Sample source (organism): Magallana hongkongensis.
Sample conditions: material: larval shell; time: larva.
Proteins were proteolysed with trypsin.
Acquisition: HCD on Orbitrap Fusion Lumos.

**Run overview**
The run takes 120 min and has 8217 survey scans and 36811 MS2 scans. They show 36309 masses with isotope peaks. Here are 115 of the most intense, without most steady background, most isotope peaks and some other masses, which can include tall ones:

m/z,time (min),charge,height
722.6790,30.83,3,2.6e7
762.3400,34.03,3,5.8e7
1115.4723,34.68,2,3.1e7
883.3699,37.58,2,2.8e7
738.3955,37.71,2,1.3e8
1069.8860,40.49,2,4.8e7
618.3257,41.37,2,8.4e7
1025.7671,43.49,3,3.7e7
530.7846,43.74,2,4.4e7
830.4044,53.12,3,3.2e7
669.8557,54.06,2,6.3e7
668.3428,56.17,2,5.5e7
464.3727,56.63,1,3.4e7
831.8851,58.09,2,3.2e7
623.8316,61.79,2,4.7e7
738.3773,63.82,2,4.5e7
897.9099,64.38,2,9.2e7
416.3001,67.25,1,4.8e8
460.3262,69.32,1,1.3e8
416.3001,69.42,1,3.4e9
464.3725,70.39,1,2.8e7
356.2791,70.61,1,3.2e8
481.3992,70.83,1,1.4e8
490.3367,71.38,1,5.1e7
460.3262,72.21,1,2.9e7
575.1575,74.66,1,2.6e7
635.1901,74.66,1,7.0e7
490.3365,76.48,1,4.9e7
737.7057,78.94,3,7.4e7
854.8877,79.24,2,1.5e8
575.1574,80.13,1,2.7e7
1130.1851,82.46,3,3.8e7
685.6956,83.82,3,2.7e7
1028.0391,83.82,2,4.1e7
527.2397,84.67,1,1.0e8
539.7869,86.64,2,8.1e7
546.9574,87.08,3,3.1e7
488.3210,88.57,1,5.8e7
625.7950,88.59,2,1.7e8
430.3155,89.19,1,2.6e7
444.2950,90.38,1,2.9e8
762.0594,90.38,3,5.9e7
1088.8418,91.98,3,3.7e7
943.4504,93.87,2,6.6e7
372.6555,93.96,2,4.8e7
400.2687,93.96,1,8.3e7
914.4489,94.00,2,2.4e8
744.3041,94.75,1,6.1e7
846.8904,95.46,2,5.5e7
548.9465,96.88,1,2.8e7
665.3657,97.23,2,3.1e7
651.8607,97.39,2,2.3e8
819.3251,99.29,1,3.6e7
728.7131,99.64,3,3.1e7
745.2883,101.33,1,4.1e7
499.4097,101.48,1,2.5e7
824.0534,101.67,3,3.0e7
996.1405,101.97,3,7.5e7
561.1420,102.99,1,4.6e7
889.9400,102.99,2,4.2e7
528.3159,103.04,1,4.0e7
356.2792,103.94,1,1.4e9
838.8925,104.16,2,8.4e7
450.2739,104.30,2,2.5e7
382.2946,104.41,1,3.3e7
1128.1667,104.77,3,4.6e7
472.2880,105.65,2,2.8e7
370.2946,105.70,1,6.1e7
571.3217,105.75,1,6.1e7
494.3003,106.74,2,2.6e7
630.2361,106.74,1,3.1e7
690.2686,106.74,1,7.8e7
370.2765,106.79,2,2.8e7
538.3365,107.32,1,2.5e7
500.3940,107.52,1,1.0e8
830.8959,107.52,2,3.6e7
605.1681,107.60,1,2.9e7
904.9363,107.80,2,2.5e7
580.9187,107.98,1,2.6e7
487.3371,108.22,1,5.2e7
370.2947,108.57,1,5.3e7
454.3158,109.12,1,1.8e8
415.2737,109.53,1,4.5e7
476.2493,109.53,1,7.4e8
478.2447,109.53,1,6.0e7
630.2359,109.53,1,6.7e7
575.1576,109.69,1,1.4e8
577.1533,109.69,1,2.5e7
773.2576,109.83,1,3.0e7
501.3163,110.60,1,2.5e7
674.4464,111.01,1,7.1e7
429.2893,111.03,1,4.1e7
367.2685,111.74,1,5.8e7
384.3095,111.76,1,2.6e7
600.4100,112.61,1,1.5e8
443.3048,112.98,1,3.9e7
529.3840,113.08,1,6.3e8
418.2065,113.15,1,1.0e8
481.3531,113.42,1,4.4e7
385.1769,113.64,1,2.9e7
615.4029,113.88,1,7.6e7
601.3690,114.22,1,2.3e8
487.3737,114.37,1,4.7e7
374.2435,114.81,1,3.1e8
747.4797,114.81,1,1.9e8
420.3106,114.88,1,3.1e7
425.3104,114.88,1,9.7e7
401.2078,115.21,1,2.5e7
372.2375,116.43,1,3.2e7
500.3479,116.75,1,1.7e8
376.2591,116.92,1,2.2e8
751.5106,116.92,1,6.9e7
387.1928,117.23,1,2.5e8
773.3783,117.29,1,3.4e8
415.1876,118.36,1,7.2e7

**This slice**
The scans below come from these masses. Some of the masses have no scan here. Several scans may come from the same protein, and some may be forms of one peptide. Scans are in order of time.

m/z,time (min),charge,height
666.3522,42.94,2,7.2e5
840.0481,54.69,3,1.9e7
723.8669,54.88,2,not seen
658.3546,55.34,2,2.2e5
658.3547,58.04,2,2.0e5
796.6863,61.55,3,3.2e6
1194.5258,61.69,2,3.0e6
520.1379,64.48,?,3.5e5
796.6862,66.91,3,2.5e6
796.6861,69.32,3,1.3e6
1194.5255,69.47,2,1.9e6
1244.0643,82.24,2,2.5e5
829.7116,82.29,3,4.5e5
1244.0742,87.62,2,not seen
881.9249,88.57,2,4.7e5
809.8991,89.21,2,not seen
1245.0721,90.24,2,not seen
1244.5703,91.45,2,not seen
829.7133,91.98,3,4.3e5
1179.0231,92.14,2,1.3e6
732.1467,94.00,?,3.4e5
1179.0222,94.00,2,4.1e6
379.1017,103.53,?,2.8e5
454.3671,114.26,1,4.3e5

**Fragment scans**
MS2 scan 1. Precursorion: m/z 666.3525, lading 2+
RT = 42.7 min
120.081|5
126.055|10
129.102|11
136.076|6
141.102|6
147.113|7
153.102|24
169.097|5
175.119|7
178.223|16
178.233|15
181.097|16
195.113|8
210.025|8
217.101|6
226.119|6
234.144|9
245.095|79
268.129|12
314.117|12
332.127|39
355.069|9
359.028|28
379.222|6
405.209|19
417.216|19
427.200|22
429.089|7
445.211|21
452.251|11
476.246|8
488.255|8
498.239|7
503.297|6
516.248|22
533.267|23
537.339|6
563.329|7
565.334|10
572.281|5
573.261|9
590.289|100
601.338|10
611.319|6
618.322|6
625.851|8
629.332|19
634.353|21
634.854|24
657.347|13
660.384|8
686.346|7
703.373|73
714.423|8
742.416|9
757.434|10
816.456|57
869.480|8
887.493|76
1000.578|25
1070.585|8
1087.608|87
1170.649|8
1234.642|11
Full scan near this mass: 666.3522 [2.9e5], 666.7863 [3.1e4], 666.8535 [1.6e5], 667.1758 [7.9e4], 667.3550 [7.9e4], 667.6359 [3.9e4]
Ions assigned:
590.289  y7
1087.608  y12
245.095  b2
887.493  y10
703.373  y8
816.456  y9
332.127  b3
1000.578  y11
634.854  precursor-CH4SO²⁺ isotope
533.267  y6
516.248  b5
427.200  b4-H2O
445.211  b4
634.353  precursor-CH4SO²⁺
629.332  b6
405.209  y4
417.216  a4
181.097  b2-CH4SO
657.347  precursor-H2O²⁺
268.129  b3-CH4SO
314.117  b3-H2O
1234.642  y13
452.251  b5-CH4SO
129.102  y1-H2O
565.334  b6-CH4SO
601.338  a6
573.261  y7-NH3
742.416  b7
234.144  y2
1170.649  y13-CH4SO
476.246  y5
714.423  a7
488.255  a5
1070.585  y12-NH3
869.480  y10-H2O
686.346  y8-NH3
147.113  y1
498.239  b5-H2O
611.319  b6-H2O
217.101  a2
572.281  y7-H2O
Leading candidate: PM(+15.99)SLALLGGAGNSK [0.99]

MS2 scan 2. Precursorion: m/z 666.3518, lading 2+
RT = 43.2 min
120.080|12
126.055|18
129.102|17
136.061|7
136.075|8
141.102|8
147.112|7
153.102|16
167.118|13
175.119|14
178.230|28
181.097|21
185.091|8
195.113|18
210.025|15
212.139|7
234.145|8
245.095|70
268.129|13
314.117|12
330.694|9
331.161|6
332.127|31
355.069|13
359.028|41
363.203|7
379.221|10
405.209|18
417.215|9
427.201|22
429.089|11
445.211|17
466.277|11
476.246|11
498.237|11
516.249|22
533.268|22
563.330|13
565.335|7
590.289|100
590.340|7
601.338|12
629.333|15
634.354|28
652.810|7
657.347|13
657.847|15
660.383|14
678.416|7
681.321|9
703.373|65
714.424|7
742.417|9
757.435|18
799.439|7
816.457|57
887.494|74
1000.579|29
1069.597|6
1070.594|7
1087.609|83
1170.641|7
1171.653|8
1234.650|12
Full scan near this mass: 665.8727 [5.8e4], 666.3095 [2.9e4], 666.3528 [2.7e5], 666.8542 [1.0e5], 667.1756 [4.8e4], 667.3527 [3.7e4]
Same precursor as scan 1 and at about the same time. Recurring here: scan 1's y6, y7, y8, y9, y10, y11, y12 and y13.
Ions assigned:
590.289  y7
1087.609  y12
887.494  y10
245.095  b2
703.373  y8
816.457  y9
332.127  b3
1000.579  y11
634.354  precursor-CH4SO²⁺
533.268  y6
427.201  b4-H2O
516.249  b5
181.097  b2-CH4SO
405.209  y4
445.211  b4
129.102  y1-H2O
657.847  precursor-H2O²⁺ isotope
629.333  b6
657.347  precursor-H2O²⁺
268.129  b3-CH4SO
601.338  a6
1234.650  y13
314.117  b3-H2O
498.237  b5-H2O
476.246  y5
417.215  a4
742.417  b7
1171.653  y13-CH4SO isotope
234.145  y2
714.424  a7
1170.641  y13-CH4SO
678.416  b7-CH4SO
799.439  b8
147.112  y1
1070.594  y12-H2O isotope
565.335  b6-CH4SO
1069.597  y12-H2O
331.161  y3-NH3
Leading candidate: PM(+15.99)SLALLGGAGNSK [0.99]

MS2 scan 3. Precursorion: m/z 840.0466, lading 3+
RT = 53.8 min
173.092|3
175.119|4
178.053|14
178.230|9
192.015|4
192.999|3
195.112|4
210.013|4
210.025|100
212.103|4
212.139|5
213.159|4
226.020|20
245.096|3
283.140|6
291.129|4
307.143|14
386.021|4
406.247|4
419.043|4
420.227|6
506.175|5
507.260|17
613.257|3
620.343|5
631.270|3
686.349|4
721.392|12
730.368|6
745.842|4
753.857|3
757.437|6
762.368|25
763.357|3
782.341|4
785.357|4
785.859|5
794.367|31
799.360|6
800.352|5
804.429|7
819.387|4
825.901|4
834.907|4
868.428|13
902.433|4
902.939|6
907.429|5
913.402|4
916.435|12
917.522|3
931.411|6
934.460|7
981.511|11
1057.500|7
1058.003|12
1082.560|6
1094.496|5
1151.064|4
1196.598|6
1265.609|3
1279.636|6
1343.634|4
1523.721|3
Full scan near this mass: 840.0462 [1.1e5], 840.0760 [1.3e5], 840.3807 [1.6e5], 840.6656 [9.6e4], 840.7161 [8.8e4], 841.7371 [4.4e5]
Ions assigned:
794.367  y13²⁺
762.368  y13-CH4SO²⁺
507.260  y4
307.143  y2
868.428  y7
721.392  y6
981.511  y8
804.429  y7-CH4SO
420.227  y3
1196.598  y10
1082.560  y9
799.360  b8-H2O
283.140  b3-H2O
931.411  b9
785.859  y13-NH3²⁺
620.343  y5
506.175  NPM(+31.99)M internal
785.357  y13-H2O²⁺
913.402  b9-H2O
745.842  y12²⁺
1523.721  y13-CH4SO
173.092  b2
613.257  b6-H2O
631.270  b6
Leading candidate: ATQDNTSVNPM(+31.99)MNTLM(+15.99)TLSLC(+57.02)K [0.45]; else ATQDNTSVNPMM(+31.99)NTLM(+15.99)TLSLC(+57.02)K [0.45]
Too few site-determining ions to place the modification firmly.

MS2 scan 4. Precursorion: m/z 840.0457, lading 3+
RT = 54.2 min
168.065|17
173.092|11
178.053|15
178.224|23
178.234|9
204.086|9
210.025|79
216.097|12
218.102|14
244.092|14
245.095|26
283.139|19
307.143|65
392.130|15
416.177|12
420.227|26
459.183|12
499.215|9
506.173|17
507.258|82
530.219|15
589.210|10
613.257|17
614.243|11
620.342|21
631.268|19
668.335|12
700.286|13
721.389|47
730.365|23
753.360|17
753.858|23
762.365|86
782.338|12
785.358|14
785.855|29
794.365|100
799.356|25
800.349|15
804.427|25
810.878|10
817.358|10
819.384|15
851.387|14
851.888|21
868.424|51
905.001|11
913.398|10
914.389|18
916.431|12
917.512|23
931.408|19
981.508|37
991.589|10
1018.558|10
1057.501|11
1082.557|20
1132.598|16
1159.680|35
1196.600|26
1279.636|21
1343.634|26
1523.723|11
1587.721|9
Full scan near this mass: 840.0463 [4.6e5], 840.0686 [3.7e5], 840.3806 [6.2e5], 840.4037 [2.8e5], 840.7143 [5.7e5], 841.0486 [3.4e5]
Ions assigned:
794.365  y13²⁺
762.365  y13-CH4SO²⁺
507.258  y4
307.143  y2
868.424  y7
721.389  y6
981.508  y8
785.855  y13-NH3²⁺
420.227  y3
1196.600  y10
804.427  y7-CH4SO
799.356  b8-H2O
917.512  y8-CH4SO
851.888  y14²⁺ isotope
620.342  y5
1082.557  y9
931.408  b9
283.139  b3-H2O
631.268  b6
914.389  b9-NH3
613.257  b6-H2O
506.173  NPMM(+31.99) internal
1132.598  y10-CH4SO
392.130  PMM(+31.99) internal
819.384  y14-CH4SO²⁺
530.219  b5
851.387  y14²⁺
244.092  QD internal
785.358  y13-H2O²⁺
700.286  b7-H2O
459.183  TQDN internal
416.177  b4
216.097  NT internal
173.092  b2
614.243  b6-NH3
1523.723  y13-CH4SO
913.398  b9-H2O
1018.558  y9-CH4SO
1587.721  y13
Leading candidate: ATQDNTSVNPMM(+31.99)NTLM(+15.99)TLSLC(+57.02)K [0.55]; else ATQDNTSVNPM(+31.99)MNTLM(+15.99)TLSLC(+57.02)K [0.35]
Too few site-determining ions to place the modification firmly.

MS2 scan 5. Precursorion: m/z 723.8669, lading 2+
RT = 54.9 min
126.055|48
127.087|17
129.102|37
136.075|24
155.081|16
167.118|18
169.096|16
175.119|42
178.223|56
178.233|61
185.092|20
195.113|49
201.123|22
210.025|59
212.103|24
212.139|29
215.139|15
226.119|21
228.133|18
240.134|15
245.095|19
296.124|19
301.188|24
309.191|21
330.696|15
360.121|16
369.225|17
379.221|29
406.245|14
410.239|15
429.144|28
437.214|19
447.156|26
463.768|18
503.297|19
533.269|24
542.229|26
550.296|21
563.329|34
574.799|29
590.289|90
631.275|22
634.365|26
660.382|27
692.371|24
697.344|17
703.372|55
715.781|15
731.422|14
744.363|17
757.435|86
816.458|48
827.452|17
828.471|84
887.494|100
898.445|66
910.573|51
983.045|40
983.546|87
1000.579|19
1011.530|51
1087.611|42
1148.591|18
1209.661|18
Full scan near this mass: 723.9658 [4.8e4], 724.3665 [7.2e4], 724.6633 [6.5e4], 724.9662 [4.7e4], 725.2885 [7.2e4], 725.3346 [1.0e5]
Compared with scan 1, this peptide measures about 115.03 Da heavier. Shared peaks include scan 1's y6, y7, y8, y9, y10, y11 and y12. Moved by the same mass: scan 1's b2 to 360.121 (b3 here), b3 to 447.156 (b4 here), b5 to 631.275 (b6 here), b6 to 744.363 (b7 here).
Ions assigned:
887.494  y10
590.289  y7
983.546  y11-NH3
703.372  y8
816.458  y9
1087.611  y12
129.102  y1-H2O
429.144  b4-H2O
542.229  b5-H2O
447.156  b4
533.269  y6
631.275  b6
185.092  a2
1000.579  y11
296.124  b3-CH4SO
228.133  LGG internal
744.363  b7
360.121  b3
Leading candidate: DPM(+15.99)SLALLGGAGNSK [0.99]

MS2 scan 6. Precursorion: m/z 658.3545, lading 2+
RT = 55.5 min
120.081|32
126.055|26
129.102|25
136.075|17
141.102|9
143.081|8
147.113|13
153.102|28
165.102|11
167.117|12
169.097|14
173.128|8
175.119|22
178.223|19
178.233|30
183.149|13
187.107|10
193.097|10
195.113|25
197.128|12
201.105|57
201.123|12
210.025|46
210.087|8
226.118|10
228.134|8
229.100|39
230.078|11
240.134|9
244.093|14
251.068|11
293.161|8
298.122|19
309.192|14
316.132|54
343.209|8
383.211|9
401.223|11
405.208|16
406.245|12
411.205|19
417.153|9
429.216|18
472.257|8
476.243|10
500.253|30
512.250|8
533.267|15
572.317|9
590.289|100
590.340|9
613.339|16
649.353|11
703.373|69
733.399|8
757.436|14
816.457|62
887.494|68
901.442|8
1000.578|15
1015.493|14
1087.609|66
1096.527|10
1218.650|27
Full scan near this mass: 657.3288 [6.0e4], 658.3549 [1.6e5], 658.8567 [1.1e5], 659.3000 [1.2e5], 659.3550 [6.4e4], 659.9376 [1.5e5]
Relative to scan 2, this peptide measures about 15.99 Da lighter. The peaks in common include that scan's y5, y6, y7, y8, y9, y10, y11 and y12. Shifted by that mass: scan 2's b2 to 229.100, b3 to 316.132, b4 to 429.216, b5 to 500.253, b6 to 613.339.
Ions assigned:
590.289  y7
703.373  y8
887.494  y10
1087.609  y12
816.457  y9
201.105  a2
316.132  b3
229.100  b2
500.253  b5
1218.650  y13
129.102  y1-H2O
411.205  b4-H2O
298.122  b3-H2O
429.216  b4
613.339  b6
405.208  y4
533.267  y6
1000.578  y11
147.113  y1
201.123  SL internal
401.223  a4
649.353  precursor-H2O²⁺
476.243  y5
228.134  LGG internal
173.128  SL-CO internal
472.257  a5
Leading candidate: PMSLALLGGAGNSK [0.99]

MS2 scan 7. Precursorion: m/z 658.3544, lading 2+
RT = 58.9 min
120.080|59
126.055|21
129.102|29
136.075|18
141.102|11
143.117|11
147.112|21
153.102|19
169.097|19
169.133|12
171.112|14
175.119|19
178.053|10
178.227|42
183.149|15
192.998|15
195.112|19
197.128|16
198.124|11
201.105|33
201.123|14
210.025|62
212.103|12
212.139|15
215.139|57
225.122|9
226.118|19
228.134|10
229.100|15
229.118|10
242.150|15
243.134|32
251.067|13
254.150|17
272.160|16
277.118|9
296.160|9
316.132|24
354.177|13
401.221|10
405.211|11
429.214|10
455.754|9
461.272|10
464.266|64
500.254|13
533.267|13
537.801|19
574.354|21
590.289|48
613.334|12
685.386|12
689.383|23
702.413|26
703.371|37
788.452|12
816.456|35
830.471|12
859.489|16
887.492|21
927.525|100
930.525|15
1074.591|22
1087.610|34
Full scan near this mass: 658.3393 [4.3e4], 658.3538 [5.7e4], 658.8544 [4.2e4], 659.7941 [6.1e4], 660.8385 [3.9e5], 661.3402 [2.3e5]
The same precursor as scan 6, but 3 min later. Shared peaks include that scan's y1, y4, y6, y7, y8, y9, y10 and y12.
Ions assigned:
590.289  y7
703.371  y8
816.456  y9
1087.610  y12
201.105  a2
129.102  y1-H2O
316.132  b3
887.492  y10
147.112  y1
254.150  SLA-H2O internal
272.160  SLA internal
229.100  b2
500.254  b5
533.267  y6
613.334  b6
405.211  y4
401.221  a4
228.134  LGG internal
429.214  b4
Leading candidate: PMSLALLGGAGNSK [0.99]

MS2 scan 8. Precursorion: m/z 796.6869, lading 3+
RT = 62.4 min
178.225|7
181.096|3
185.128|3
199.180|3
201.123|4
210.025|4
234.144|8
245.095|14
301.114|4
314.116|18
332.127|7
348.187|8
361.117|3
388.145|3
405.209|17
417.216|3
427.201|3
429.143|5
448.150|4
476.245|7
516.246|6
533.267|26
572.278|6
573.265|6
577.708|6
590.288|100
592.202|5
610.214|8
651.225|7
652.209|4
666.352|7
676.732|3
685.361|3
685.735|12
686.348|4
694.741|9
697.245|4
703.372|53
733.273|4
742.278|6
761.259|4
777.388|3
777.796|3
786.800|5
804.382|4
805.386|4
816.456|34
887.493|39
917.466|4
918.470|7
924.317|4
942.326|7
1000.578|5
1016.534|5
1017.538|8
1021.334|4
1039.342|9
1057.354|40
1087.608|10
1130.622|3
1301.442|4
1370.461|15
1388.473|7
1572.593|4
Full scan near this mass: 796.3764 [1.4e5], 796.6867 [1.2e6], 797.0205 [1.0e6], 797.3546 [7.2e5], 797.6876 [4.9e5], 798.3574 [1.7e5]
Compared with scan 5, the neutral mass is about 941.32 Da heavier. Recurring here: scan 5's y6, y7, y8, y9, y10, y11 and y12. Shifted by that mass: scan 5's b3 to 1301.442 (b14 here), b4 to 1388.473 (b15 here), b6 to 1572.593 (b17 here).
Ions assigned:
590.288  y7
703.372  y8
1057.354  b12
887.493  y10
816.456  y9
533.267  y6
314.116  PM(+15.99)S-H2O internal
405.209  y4
1370.461  b15-H2O
245.095  PM(+15.99) internal
1087.608  y12
1039.342  b12-H2O
234.144  y2
348.187  y3
610.214  b7
476.245  y5
332.127  PM(+15.99)S internal
942.326  b11
1388.473  b15
666.352  y14²⁺
572.278  y7-H2O
573.265  y7-NH3
516.246  PM(+15.99)SLA internal
592.202  b7-H2O
1000.578  y11
924.317  b11-H2O
686.348  y8-NH3
1572.593  b17
1301.442  b14
697.245  b8
201.123  SL internal
185.128  LA internal
685.361  y8-H2O
361.117  GGMD internal
Leading candidate: GSASSGM(+31.99)SGGMDPM(+15.99)SLALLGGAGNSK [0.85]; else something else [0.15]

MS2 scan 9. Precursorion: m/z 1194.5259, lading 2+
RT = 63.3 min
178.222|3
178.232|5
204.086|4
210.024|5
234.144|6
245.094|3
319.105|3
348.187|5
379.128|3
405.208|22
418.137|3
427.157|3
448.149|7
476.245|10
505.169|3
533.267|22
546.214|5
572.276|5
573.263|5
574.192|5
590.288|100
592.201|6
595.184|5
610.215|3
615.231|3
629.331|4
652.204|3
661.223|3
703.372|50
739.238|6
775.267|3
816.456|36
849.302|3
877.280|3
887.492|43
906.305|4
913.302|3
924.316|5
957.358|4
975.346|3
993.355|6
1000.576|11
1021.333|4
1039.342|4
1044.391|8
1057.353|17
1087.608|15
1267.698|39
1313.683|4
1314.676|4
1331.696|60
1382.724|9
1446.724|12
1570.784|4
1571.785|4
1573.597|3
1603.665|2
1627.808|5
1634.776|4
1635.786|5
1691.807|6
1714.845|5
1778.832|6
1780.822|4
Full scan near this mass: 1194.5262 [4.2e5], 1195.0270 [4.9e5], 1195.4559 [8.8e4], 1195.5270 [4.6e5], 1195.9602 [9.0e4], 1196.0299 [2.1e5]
The same neutral mass as scan 8, in a different charge state. The peaks in common include that scan's y5, y6, y7, y8, y9, y10, y11 and y12.
Ions assigned:
590.288  y7
1331.696  y14
703.372  y8
887.492  y10
1267.698  y14-CH4SO
816.456  y9
405.208  y4
533.267  y6
1057.353  b12
1087.608  y12
1446.724  y15
1000.576  y11
476.245  y5
1382.724  y15-CH4SO
234.144  y2
1691.807  y18
1778.832  y19
592.201  b7-H2O
572.276  y7-H2O
348.187  y3
1714.845  y19-CH4SO
1627.808  y18-CH4SO
573.263  y7-NH3
1635.786  y17 isotope
924.316  b11-H2O
1314.676  y14-NH3
629.331  PM(+15.99)SLAL internal
1313.683  y14-H2O
1571.785  y17-CH4SO isotope
1634.776  y17
1039.342  b12-H2O
1570.784  y17-CH4SO
245.094  PM(+15.99) internal
610.215  b7
Leading candidate: GSASSGM(+31.99)SGGMDPM(+15.99)SLALLGGAGNSK [0.85]; else something else [0.15]

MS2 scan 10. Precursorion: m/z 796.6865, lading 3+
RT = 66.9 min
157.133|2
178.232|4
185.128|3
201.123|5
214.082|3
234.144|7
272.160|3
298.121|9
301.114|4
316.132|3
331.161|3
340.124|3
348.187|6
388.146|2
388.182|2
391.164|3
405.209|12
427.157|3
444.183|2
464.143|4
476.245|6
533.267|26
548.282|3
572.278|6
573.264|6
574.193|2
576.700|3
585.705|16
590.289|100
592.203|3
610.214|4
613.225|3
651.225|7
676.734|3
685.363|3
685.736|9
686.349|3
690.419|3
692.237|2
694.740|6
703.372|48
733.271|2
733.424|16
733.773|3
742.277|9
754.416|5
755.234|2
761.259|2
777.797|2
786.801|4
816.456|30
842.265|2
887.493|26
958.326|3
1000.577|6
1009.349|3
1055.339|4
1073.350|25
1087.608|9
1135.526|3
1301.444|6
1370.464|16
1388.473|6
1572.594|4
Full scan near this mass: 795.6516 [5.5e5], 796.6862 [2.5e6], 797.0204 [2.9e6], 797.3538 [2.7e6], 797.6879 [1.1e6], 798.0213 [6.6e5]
The same neutral mass as scan 9, in a different charge state, but 4 min later. A modification may sit on another residue here, which would move the fragments between the two sites. The peaks in common include that scan's y5, y6, y7, y8, y9, y10, y11 and y12.
Ions assigned:
590.289  y7
703.372  y8
816.456  y9
533.267  y6
887.493  y10
1073.350  b12
1370.464  b15-H2O
405.209  y4
1087.608  y12
298.121  PMS-H2O internal
234.144  y2
348.187  y3
573.264  y7-NH3
1388.473  b15
476.245  y5
1301.444  b14
1000.577  y11
572.278  y7-H2O
201.123  SL internal
1055.339  b12-H2O
1572.594  b17
610.214  b7
316.132  PMS internal
686.349  y8-NH3
1009.349  b12-CH4SO
272.160  SLA internal
185.128  LA internal
592.203  b7-H2O
331.161  y3-NH3
958.326  b11
685.363  y8-H2O
388.182  y4-NH3
157.133  LA-CO internal
Leading candidate: GSASSGM(+31.99)SGGM(+15.99)DPMSLALLGGAGNSK [0.85]; else something else [0.15]

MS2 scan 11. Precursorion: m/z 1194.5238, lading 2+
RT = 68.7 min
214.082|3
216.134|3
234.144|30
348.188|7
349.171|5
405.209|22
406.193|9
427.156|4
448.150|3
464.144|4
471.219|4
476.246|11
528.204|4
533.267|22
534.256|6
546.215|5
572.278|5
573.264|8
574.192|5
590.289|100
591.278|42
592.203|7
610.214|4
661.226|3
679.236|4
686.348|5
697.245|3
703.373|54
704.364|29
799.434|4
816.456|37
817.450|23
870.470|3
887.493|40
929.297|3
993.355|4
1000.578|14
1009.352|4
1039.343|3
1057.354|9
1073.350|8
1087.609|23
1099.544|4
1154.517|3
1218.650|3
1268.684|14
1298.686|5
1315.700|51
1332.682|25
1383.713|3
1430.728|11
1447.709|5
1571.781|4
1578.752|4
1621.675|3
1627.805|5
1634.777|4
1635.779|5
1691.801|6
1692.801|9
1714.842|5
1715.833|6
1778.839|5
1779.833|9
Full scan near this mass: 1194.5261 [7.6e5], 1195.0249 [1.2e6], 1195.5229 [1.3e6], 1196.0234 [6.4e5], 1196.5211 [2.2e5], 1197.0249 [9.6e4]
Same precursor as scan 9, but 5 min later. A modification may sit on another residue here, which would move the fragments between the two sites. Shared peaks include that scan's y8, y9, y10, y11, y12, y17, y18 and y19.
Ions assigned:
590.289  y7
703.373  y8
1315.700  y14
887.493  y10
816.456  y9
234.144  y2
1087.609  y12
405.209  y4
533.267  y6
1000.578  y11
476.246  y5
1430.728  y15
1779.833  y19 isotope
1692.801  y18 isotope
1073.350  b12
573.264  y7-NH3
592.203  b7-H2O
348.188  y3
1715.833  y19-CH4SO isotope
1691.801  y18
572.278  y7-H2O
1778.839  y19
1298.686  y14-NH3
1635.779  y17 isotope
1627.805  y18-CH4SO
1714.842  y19-CH4SO
686.348  y8-NH3
1009.352  b12-CH4SO
1634.777  y17
679.236  b8-H2O
610.214  b7
799.434  y9-NH3
1218.650  y13
1621.675  b18-CH4SO
697.245  b8
870.470  y10-NH3
216.134  y2-H2O
Leading candidate: GSASSGM(+31.99)SGGM(+15.99)DPMSLALLGGAGNSK [0.85]; else something else [0.15]

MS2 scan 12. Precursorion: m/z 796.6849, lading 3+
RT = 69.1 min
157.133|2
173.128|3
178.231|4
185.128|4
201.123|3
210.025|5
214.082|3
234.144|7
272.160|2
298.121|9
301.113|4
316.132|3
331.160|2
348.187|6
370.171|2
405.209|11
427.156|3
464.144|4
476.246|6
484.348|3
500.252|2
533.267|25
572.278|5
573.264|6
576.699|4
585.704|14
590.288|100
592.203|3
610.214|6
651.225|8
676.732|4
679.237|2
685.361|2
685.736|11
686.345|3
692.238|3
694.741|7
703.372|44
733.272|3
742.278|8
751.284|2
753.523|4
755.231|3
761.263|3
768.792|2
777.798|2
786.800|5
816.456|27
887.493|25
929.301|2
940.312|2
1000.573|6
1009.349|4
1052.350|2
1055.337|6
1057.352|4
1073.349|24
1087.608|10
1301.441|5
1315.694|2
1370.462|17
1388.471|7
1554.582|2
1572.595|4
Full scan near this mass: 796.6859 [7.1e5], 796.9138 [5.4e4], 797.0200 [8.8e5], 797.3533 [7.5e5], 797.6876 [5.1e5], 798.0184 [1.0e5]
The same neutral mass as scan 11, in a different charge state and at about the same time. Recurring here: that scan's y6, y7, y8, y9, y10, y11, y12 and y14.
Ions assigned:
590.288  y7
703.372  y8
816.456  y9
887.493  y10
533.267  y6
1073.349  b12
1370.462  b15-H2O
405.209  y4
1087.608  y12
298.121  PMS-H2O internal
1388.471  b15
234.144  y2
476.246  y5
573.264  y7-NH3
610.214  b7
1055.337  b12-H2O
1000.573  y11
348.187  y3
1301.441  b14
572.278  y7-H2O
1572.595  b17
1009.349  b12-CH4SO
185.128  LA internal
686.345  y8-NH3
201.123  SL internal
592.203  b7-H2O
316.132  PMS internal
173.128  SL-CO internal
1554.582  b17-H2O
685.361  y8-H2O
272.160  SLA internal
500.252  PMSLA internal
331.160  y3-NH3
1315.694  y14
157.133  LA-CO internal
940.312  b11-H2O
679.237  b8-H2O
Leading candidate: GSASSGM(+31.99)SGGM(+15.99)DPMSLALLGGAGNSK [0.80]; else something else [0.20]

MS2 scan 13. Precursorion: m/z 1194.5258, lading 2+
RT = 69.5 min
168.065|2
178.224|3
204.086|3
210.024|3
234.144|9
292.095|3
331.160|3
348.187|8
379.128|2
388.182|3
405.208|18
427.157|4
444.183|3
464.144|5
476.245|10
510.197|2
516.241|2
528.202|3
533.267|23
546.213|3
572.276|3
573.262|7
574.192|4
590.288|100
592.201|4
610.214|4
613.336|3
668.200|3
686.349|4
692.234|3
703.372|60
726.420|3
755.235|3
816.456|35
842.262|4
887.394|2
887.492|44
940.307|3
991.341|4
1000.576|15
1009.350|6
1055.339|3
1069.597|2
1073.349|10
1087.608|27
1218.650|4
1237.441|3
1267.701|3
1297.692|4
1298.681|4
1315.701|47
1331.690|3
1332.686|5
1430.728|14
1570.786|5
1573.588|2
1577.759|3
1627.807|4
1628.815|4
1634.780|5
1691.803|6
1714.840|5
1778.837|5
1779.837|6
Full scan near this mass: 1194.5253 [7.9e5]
The same precursor as scan 9, but 6 min later. A modification may sit on another residue here, which would move the fragments between the two sites. Recurring here: that scan's y8, y9, y10, y11, y12, y17, y18 and y19.
Ions assigned:
590.288  y7
703.372  y8
1315.701  y14
887.492  y10
816.456  y9
1087.608  y12
533.267  y6
405.208  y4
1000.576  y11
1430.728  y15
476.245  y5
1073.349  b12
234.144  y2
348.187  y3
573.262  y7-NH3
1691.803  y18
1009.350  b12-CH4SO
1779.837  y19 isotope
1778.837  y19
1714.840  y19-CH4SO
1570.786  y17-CH4SO
1634.780  y17
1628.815  y18-CH4SO isotope
686.349  y8-NH3
1218.650  y13
592.201  b7-H2O
1627.807  y18-CH4SO
1298.681  y14-NH3
610.214  b7
1297.692  y14-H2O
572.276  y7-H2O
388.182  y4-NH3
1237.441  b14-CH4SO
613.336  PMSLAL internal
1577.759  y16
1055.339  b12-H2O
940.307  b11-H2O
331.160  y3-NH3
1069.597  y12-H2O
516.241  y6-NH3
Leading candidate: GSASSGM(+31.99)SGGM(+15.99)DPMSLALLGGAGNSK [0.85]; else something else [0.15]

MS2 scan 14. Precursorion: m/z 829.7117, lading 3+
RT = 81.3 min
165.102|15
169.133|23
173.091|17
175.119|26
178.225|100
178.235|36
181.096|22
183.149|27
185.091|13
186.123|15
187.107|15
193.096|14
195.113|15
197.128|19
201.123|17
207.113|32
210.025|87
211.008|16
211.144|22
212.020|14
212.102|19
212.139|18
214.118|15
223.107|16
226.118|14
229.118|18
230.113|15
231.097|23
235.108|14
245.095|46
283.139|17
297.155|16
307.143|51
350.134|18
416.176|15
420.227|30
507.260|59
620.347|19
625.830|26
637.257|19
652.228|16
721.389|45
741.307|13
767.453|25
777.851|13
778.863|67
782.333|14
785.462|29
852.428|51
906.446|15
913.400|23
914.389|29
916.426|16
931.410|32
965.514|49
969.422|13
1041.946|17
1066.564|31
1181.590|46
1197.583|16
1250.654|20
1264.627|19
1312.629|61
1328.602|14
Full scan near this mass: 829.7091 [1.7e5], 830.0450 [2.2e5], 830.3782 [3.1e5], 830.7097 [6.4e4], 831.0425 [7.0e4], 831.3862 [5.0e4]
Ions assigned:
778.863  y13²⁺
1312.629  y11
507.260  y4
307.143  y2
852.428  y7
965.514  y8
1181.590  y10
721.389  y6
931.410  b9
1066.564  y9
420.227  y3
914.389  b9-NH3
913.400  b9-H2O
620.347  y5
283.139  b3-H2O
173.091  b2
416.176  b4
Leading candidate: ATQDNTSVNPM(+15.99)MN(+0.98)TLMTLSLC(+57.02)K [0.90]; else ATQDNTSVNPMM(+15.99)N(+0.98)TLMTLSLC(+57.02)K [0.05]
Too few site-determining ions to place the modification firmly.

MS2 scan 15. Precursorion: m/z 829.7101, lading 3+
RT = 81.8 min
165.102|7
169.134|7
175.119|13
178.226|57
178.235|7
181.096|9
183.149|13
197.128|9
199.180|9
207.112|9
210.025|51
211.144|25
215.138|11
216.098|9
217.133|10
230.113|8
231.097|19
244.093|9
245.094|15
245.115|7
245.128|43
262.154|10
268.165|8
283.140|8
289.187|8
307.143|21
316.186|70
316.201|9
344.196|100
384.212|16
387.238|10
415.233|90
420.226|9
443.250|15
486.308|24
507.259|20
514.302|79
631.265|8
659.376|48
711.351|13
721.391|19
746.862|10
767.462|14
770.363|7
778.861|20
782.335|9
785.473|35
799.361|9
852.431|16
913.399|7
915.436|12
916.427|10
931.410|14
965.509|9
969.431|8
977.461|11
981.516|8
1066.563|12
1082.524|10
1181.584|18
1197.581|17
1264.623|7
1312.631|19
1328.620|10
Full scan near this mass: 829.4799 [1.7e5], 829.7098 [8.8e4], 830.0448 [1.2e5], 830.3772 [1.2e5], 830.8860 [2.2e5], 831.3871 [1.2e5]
Same precursor as scan 14 and at about the same time. Shared peaks include scan 14's y4, y6, y7, y8, y9, y10, y11 and y13²⁺.
Ions assigned:
245.128  y4-H2O²⁺
307.143  y2
507.259  y4
778.861  y13²⁺
1312.631  y11
721.391  y6
1181.584  y10
852.431  y7
931.410  b9
1066.563  y9
746.862  y13-CH4SO²⁺
965.509  y8
420.226  y3
799.361  b8-H2O
631.265  b6
283.140  b3-H2O
913.399  b9-H2O
Leading candidate: ATQDNTSVNPM(+15.99)MN(+0.98)TLMTLSLC(+57.02)K [0.75]; else ATQDNTSVNPMM(+15.99)N(+0.98)TLMTLSLC(+57.02)K [0.20]
Too few site-determining ions to place the modification firmly.

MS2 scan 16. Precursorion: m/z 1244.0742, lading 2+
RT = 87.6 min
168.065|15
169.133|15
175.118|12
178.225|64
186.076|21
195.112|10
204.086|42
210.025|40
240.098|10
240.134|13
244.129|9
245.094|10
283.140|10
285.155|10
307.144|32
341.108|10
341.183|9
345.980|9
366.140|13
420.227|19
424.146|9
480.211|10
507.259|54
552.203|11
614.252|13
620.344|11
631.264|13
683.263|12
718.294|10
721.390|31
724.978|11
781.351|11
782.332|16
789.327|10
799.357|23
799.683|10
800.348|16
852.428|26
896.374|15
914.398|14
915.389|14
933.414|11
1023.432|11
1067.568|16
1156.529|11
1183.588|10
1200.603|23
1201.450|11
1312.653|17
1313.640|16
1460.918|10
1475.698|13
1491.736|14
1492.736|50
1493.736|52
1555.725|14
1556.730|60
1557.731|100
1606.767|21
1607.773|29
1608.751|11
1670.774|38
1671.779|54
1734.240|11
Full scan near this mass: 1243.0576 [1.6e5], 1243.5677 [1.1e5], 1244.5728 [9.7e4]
Ions assigned:
1557.731  y13 2nd isotope
1556.730  y13 isotope
507.259  y4
1493.736  y13-CH4SO 2nd isotope
1492.736  y13-CH4SO isotope
307.144  y2
721.390  y6
852.428  y7
799.357  b8-H2O
420.227  y3
800.348  b8-NH3
1555.725  y13
1491.736  y13-CH4SO
631.264  b6
620.344  y5
718.294  b7
283.140  b3-H2O
Leading candidate: ATQDNTSVNPMM(+15.99)NTLMTLSLC(+57.02)K isolated at M+1 [0.45]; else ATQDNTSVNPM(+15.99)MNTLMTLSLC(+57.02)K isolated at M+1 [0.40]; else something else [0.15]
Too few site-determining ions to place the modification firmly.

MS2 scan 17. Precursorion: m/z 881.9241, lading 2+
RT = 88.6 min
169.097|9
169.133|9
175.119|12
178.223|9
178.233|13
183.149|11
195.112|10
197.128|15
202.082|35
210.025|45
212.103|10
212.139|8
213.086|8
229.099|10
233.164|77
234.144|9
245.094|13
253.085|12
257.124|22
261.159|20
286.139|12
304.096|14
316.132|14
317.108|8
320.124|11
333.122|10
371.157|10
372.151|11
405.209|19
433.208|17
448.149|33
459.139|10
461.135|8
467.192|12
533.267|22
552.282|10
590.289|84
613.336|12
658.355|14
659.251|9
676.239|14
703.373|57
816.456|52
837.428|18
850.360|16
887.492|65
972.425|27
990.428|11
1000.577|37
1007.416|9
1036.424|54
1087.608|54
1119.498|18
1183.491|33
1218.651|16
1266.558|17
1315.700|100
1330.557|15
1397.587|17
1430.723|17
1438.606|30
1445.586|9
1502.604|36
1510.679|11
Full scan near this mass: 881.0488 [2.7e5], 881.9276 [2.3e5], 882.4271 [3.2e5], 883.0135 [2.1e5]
Against scan 6, this peptide measures about 447.14 Da heavier. Shared peaks include that scan's y6, y7, y8, y9, y10, y11, y12 and y13. Shifted by that mass: that scan's b2 to 676.239 (b7 here).
Ions assigned:
1315.700  y14
590.289  y7
887.492  y10
703.373  y8
1087.608  y12
816.456  y9
1000.577  y11
202.082  b3
448.149  b5
533.267  y6
405.209  y4
1430.723  y15
1218.651  y13
658.355  y14²⁺
676.239  b7
304.096  GMD internal
316.132  PMS internal
613.336  PMSLAL internal
229.099  PM internal
333.122  b4
234.144  y2
213.086  DP internal
Leading candidate: SGGMDPMSLALLGGAGNSK [0.99]

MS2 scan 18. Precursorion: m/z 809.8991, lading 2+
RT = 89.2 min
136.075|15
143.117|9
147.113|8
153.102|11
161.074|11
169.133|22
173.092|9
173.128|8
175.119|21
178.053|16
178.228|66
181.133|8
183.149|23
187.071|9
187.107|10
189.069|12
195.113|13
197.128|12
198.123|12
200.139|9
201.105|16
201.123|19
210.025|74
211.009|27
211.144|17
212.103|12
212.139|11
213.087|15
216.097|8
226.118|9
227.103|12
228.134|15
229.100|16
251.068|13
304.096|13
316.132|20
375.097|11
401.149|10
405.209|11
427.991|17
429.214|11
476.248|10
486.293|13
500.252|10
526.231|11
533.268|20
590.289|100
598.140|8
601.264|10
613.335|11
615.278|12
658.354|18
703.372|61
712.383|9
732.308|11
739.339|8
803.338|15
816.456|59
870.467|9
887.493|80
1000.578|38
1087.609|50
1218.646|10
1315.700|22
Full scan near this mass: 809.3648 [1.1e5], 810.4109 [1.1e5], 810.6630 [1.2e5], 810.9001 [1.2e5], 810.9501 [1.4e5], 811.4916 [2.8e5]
Against scan 17, this peptide measures about 144.05 Da lighter. Recurring here: that scan's y8, y9, y10, y11, y12, y13, y14 and y14²⁺. Shifted by that mass: scan 17's b4 to 189.069 (b2 here), b5 to 304.096 (b3 here).
Ions assigned:
590.289  y7
887.493  y10
703.372  y8
816.456  y9
1087.609  y12
1000.578  y11
1315.700  y14
316.132  PMS internal
533.268  y6
201.123  SL internal
658.354  y14²⁺
201.105  PM-CO internal
229.100  PM internal
228.134  LGG internal
213.087  DP internal
803.338  b8
304.096  b3
189.069  b2
405.209  y4
732.308  b7
429.214  PMSL internal
613.335  PMSLAL internal
161.074  a2
1218.646  y13
476.248  y5
500.252  PMSLA internal
401.149  b4
870.467  y10-NH3
147.113  y1
173.128  SL-CO internal
Leading candidate: GMDPMSLALLGGAGNSK [0.99]

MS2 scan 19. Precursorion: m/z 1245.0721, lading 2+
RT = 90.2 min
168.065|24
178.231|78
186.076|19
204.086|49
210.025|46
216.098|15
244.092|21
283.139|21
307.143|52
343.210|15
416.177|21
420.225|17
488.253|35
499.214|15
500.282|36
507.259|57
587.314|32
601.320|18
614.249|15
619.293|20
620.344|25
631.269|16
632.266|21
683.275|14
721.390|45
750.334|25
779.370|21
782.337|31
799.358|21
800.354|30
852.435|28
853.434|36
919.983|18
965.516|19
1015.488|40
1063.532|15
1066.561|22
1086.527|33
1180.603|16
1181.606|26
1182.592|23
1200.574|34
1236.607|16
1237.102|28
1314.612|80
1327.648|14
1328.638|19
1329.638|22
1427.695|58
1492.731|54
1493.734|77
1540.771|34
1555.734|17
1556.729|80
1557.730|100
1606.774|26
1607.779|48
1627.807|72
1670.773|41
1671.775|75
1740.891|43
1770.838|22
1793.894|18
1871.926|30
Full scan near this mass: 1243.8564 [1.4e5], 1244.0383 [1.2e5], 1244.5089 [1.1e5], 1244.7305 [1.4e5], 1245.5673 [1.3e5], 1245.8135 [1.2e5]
Ions assigned:
1557.730  y13 2nd isotope
1556.729  y13 isotope
1671.775  y14 isotope
507.259  y4
307.143  y2
1607.779  y14-CH4SO isotope
721.390  y6
1670.773  y14
853.434  y7 isotope
800.354  b8-H2O isotope
852.435  y7
1606.774  y14-CH4SO
1181.606  y10 isotope
620.344  y5
1066.561  y9
416.177  b4
632.266  b6 isotope
799.358  b8-H2O
283.139  b3-H2O
965.516  y8
1555.734  y13
420.225  y3
1180.603  y10
631.269  b6
1327.648  y11
Leading candidate: ATQDNTSVN(+0.98)PMM(+15.99)NTLMTLSLC(+57.02)K isolated at M+2 [0.40]; else ATQDNTSVNPMM(+15.99)N(+0.98)TLMTLSLC(+57.02)K isolated at M+2 [0.20]; else ATQDNTSVNPMM(+15.99)NTLMTLSLC(+57.02)K isolated at M+3 [0.20]; else something else [0.20]
The extra dalton could be deamidation or an isotope peak.

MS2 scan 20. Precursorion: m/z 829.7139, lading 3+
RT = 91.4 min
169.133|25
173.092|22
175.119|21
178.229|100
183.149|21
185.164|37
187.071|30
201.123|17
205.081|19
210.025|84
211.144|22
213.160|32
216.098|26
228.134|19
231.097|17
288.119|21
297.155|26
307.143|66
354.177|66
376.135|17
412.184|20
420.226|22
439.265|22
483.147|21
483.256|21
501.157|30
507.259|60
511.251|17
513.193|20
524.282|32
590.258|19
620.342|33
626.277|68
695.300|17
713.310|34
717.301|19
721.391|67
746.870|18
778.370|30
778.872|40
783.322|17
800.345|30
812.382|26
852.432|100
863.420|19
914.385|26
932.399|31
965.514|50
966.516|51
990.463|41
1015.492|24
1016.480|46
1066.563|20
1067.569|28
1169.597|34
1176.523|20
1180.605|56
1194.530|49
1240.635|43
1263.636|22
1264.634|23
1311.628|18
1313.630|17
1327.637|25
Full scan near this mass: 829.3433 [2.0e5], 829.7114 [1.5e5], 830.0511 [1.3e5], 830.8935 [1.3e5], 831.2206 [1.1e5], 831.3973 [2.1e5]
Same precursor as scan 14, but 10 min later. A modification may sit on another residue here, which would move the fragments between the two sites. The peaks in common include scan 14's y2, y3, y4, y5, y6, y7, y8 and y9.
Ions assigned:
852.432  y7
721.391  y6
307.143  y2
507.259  y4
1180.605  y10
966.516  y8 isotope
965.514  y8
778.872  y13²⁺ isotope
620.342  y5
932.399  b9
800.345  b8-H2O
778.370  y13²⁺
914.385  b9-H2O
1327.637  y11
1264.634  y11-CH4SO isotope
173.092  b2
1263.636  y11-CH4SO
420.226  y3
483.256  y8²⁺
1066.563  y9
513.193  b5-H2O
376.135  PMM(+15.99) internal
Leading candidate: ATQDN(+0.98)TSVNPMM(+15.99)NTLMTLSLC(+57.02)K [0.50]; else ATQDNTSVN(+0.98)PMM(+15.99)NTLMTLSLC(+57.02)K [0.15]; else ATQ(+0.98)DNTSVNPMM(+15.99)NTLMTLSLC(+57.02)K [0.15]; else ATQ(+0.98)DNTSVNPM(+15.99)MNTLMTLSLC(+57.02)K [0.10]
Too few site-determining ions to place the modification firmly.

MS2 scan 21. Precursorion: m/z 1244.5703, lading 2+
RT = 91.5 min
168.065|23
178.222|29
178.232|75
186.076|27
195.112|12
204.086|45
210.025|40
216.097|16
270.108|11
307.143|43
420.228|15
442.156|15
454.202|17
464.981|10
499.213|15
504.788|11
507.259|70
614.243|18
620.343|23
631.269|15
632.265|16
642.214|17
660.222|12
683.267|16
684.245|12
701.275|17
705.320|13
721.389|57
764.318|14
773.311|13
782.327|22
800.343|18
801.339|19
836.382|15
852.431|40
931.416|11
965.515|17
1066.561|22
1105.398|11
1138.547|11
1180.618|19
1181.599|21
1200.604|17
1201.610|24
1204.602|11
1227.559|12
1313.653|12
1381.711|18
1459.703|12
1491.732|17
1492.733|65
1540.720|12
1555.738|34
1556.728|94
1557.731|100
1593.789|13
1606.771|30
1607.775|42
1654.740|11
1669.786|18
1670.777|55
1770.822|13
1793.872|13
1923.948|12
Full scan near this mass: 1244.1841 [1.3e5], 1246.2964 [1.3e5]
Ions assigned:
1557.731  y13 2nd isotope
1556.728  y13 isotope
507.259  y4
1492.733  y13-CH4SO isotope
721.389  y6
1670.777  y14 isotope
307.143  y2
852.431  y7
1555.738  y13
620.343  y5
1066.561  y9
801.339  b8-NH3 isotope
1669.786  y14
800.343  b8-NH3
614.243  b6-NH3
1491.732  y13-CH4SO
965.515  y8
701.275  b7-NH3
420.228  y3
631.269  b6
931.416  b9
Leading candidate: ATQDNTSVNPM(+15.99)MNTLMTLSLC(+57.02)K isolated at M+2 [0.35]; else ATQDNTSVNPM(+15.99)MN(+0.98)TLMTLSLC(+57.02)K isolated at M+1 [0.30]; else ATQDNTSVNPMM(+15.99)NTLMTLSLC(+57.02)K isolated at M+2 [0.25]

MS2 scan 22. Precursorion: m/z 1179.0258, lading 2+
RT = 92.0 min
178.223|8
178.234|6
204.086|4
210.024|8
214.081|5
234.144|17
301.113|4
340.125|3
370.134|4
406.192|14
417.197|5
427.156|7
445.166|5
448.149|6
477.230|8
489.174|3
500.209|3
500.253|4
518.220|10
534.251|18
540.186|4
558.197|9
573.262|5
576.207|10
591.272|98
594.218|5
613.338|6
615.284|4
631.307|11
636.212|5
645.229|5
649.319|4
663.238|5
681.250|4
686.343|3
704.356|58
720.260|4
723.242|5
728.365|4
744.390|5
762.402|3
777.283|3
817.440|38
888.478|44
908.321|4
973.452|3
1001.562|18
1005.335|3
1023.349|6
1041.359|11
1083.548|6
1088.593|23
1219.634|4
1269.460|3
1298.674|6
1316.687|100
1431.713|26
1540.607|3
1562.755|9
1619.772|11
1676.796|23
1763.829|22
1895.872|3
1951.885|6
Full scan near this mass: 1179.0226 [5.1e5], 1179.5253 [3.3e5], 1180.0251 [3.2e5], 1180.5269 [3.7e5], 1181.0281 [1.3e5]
Ions assigned:
1316.687  y14
591.272  y7
704.356  y8
888.478  y10
817.440  y9
1431.713  y15
1676.796  y18
1088.593  y12
1763.829  y19
534.251  y6
1001.562  y11
234.144  y2
406.192  y4
1619.772  y17
1041.359  b12
576.207  b7-H2O
1562.755  y16
477.230  y5
1023.349  b12-H2O
1298.674  y14-H2O
613.338  PMSLAL internal
663.238  b8-H2O
573.262  y7-H2O
594.218  b7
301.113  GAGN(+0.98) internal
500.253  PMSLA internal
720.260  b9-H2O
1219.634  y13
681.250  b8
908.321  b11-H2O
777.283  b10-H2O
1540.607  b17
1269.460  b14
686.343  y8-H2O
Leading candidate: GSASSGM(+15.99)SGGMDPMSLALLGGAGN(+0.98)SK [0.98]

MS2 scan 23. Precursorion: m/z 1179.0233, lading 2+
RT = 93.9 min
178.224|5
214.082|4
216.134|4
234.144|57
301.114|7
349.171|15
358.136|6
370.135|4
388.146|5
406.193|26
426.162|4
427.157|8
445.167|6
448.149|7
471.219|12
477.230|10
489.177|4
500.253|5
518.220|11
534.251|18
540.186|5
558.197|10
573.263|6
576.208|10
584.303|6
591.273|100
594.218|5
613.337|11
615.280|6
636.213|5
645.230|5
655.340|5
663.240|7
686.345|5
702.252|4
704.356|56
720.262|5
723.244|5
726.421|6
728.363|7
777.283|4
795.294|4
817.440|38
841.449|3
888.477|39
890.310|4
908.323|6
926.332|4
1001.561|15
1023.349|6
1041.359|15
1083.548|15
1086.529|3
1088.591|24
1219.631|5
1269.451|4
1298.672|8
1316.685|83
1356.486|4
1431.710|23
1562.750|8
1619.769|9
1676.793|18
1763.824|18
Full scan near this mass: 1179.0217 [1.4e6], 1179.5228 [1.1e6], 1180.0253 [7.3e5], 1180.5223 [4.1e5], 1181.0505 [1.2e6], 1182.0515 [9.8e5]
Same precursor as scan 22, but 2 min later. Recurring here: scan 22's y12, y13, y14, y15, y16, y17, y18 and y19.
Ions assigned:
591.273  y7
1316.685  y14
234.144  y2
704.356  y8
888.477  y10
817.440  y9
406.193  y4
1088.591  y12
1431.710  y15
1676.793  y18
534.251  y6
1763.824  y19
1041.359  b12
1001.561  y11
349.171  y3
613.337  PMSLAL internal
576.208  b7-H2O
477.230  y5
1619.769  y17
1298.672  y14-H2O
1562.750  y16
301.114  GAGN(+0.98) internal
663.240  b8-H2O
573.263  y7-H2O
1023.349  b12-H2O
908.323  b11-H2O
1219.631  y13
500.253  PMSLA internal
594.218  b7
720.262  b9-H2O
686.345  y8-H2O
795.294  b10
1269.451  b14
926.332  b11
777.283  b10-H2O
1356.486  b15
216.134  y2-H2O
Leading candidate: GSASSGM(+15.99)SGGMDPMSLALLGGAGN(+0.98)SK [0.99]

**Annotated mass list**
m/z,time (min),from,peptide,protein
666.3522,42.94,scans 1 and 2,PM(+15.99)SLALLGGAGNSK,Clip domain-containing protein (A0A8W8L2E2)
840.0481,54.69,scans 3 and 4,ATQDNTSVNPMM(+31.99)NTLM(+15.99)TLSLC(+57.02)K (site uncertain),Clip domain-containing protein (A0A8W8L2E2)
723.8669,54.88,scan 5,DPM(+15.99)SLALLGGAGNSK,Clip domain-containing protein (A0A8W8L2E2)
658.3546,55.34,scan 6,PMSLALLGGAGNSK,Clip domain-containing protein (A0A8W8L2E2)
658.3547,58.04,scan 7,PMSLALLGGAGNSK,Clip domain-containing protein (A0A8W8L2E2)
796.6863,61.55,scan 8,GSASSGM(+31.99)SGGMDPM(+15.99)SLALLGGAGNSK,Clip domain-containing protein (A0A8W8L2E2)
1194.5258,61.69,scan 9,GSASSGM(+31.99)SGGMDPM(+15.99)SLALLGGAGNSK,Clip domain-containing protein (A0A8W8L2E2)
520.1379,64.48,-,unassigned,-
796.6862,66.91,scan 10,GSASSGM(+31.99)SGGM(+15.99)DPMSLALLGGAGNSK,Clip domain-containing protein (A0A8W8L2E2)
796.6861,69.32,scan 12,GSASSGM(+31.99)SGGM(+15.99)DPMSLALLGGAGNSK (uncertain),"Clip domain-containing protein (A0A8W8L2E2), if the peptide is right"
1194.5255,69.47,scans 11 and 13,GSASSGM(+31.99)SGGM(+15.99)DPMSLALLGGAGNSK,Clip domain-containing protein (A0A8W8L2E2)
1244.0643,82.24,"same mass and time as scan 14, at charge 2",ATQDNTSVNPM(+15.99)MN(+0.98)TLMTLSLC(+57.02)K (site uncertain),Clip domain-containing protein (A0A8W8L2E2)
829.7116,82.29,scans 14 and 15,ATQDNTSVNPM(+15.99)MN(+0.98)TLMTLSLC(+57.02)K (site uncertain),Clip domain-containing protein (A0A8W8L2E2)
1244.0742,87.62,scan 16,ATQDNTSVNPMM(+15.99)NTLMTLSLC(+57.02)K isolated at M+1 (site uncertain),Clip domain-containing protein (A0A8W8L2E2)
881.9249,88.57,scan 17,SGGMDPMSLALLGGAGNSK,Clip domain-containing protein (A0A8W8L2E2)
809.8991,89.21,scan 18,GMDPMSLALLGGAGNSK,Clip domain-containing protein (A0A8W8L2E2)
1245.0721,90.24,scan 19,ATQDNTSVN(+0.98)PMM(+15.99)NTLMTLSLC(+57.02)K isolated at M+2 (uncertain),Clip domain-containing protein (A0A8W8L2E2)
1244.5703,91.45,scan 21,ATQDNTSVNPM(+15.99)MNTLMTLSLC(+57.02)K isolated at M+2 (modification uncertain),Clip domain-containing protein (A0A8W8L2E2)
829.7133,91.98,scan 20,ATQDN(+0.98)TSVNPMM(+15.99)NTLMTLSLC(+57.02)K (site uncertain),Clip domain-containing protein (A0A8W8L2E2)
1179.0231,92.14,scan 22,GSASSGM(+15.99)SGGMDPMSLALLGGAGN(+0.98)SK,Clip domain-containing protein (A0A8W8L2E2)
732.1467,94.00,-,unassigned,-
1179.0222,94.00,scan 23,GSASSGM(+15.99)SGGMDPMSLALLGGAGN(+0.98)SK,Clip domain-containing protein (A0A8W8L2E2)
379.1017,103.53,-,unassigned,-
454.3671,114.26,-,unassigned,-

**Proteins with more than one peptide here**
- Scans 1, 2, 3, 4, 5, 6, 7, 8, 9, 10, 11, 13, 14, 15, 16, 17, 18, 19, 20, 21, 22 and 23: 6 peptides of Clip domain-containing protein (A0A8W8L2E2, Magallana gigas). These scans cover residues 34-59 and 90-111 of its 166 residues. Scan 12 may belong here too.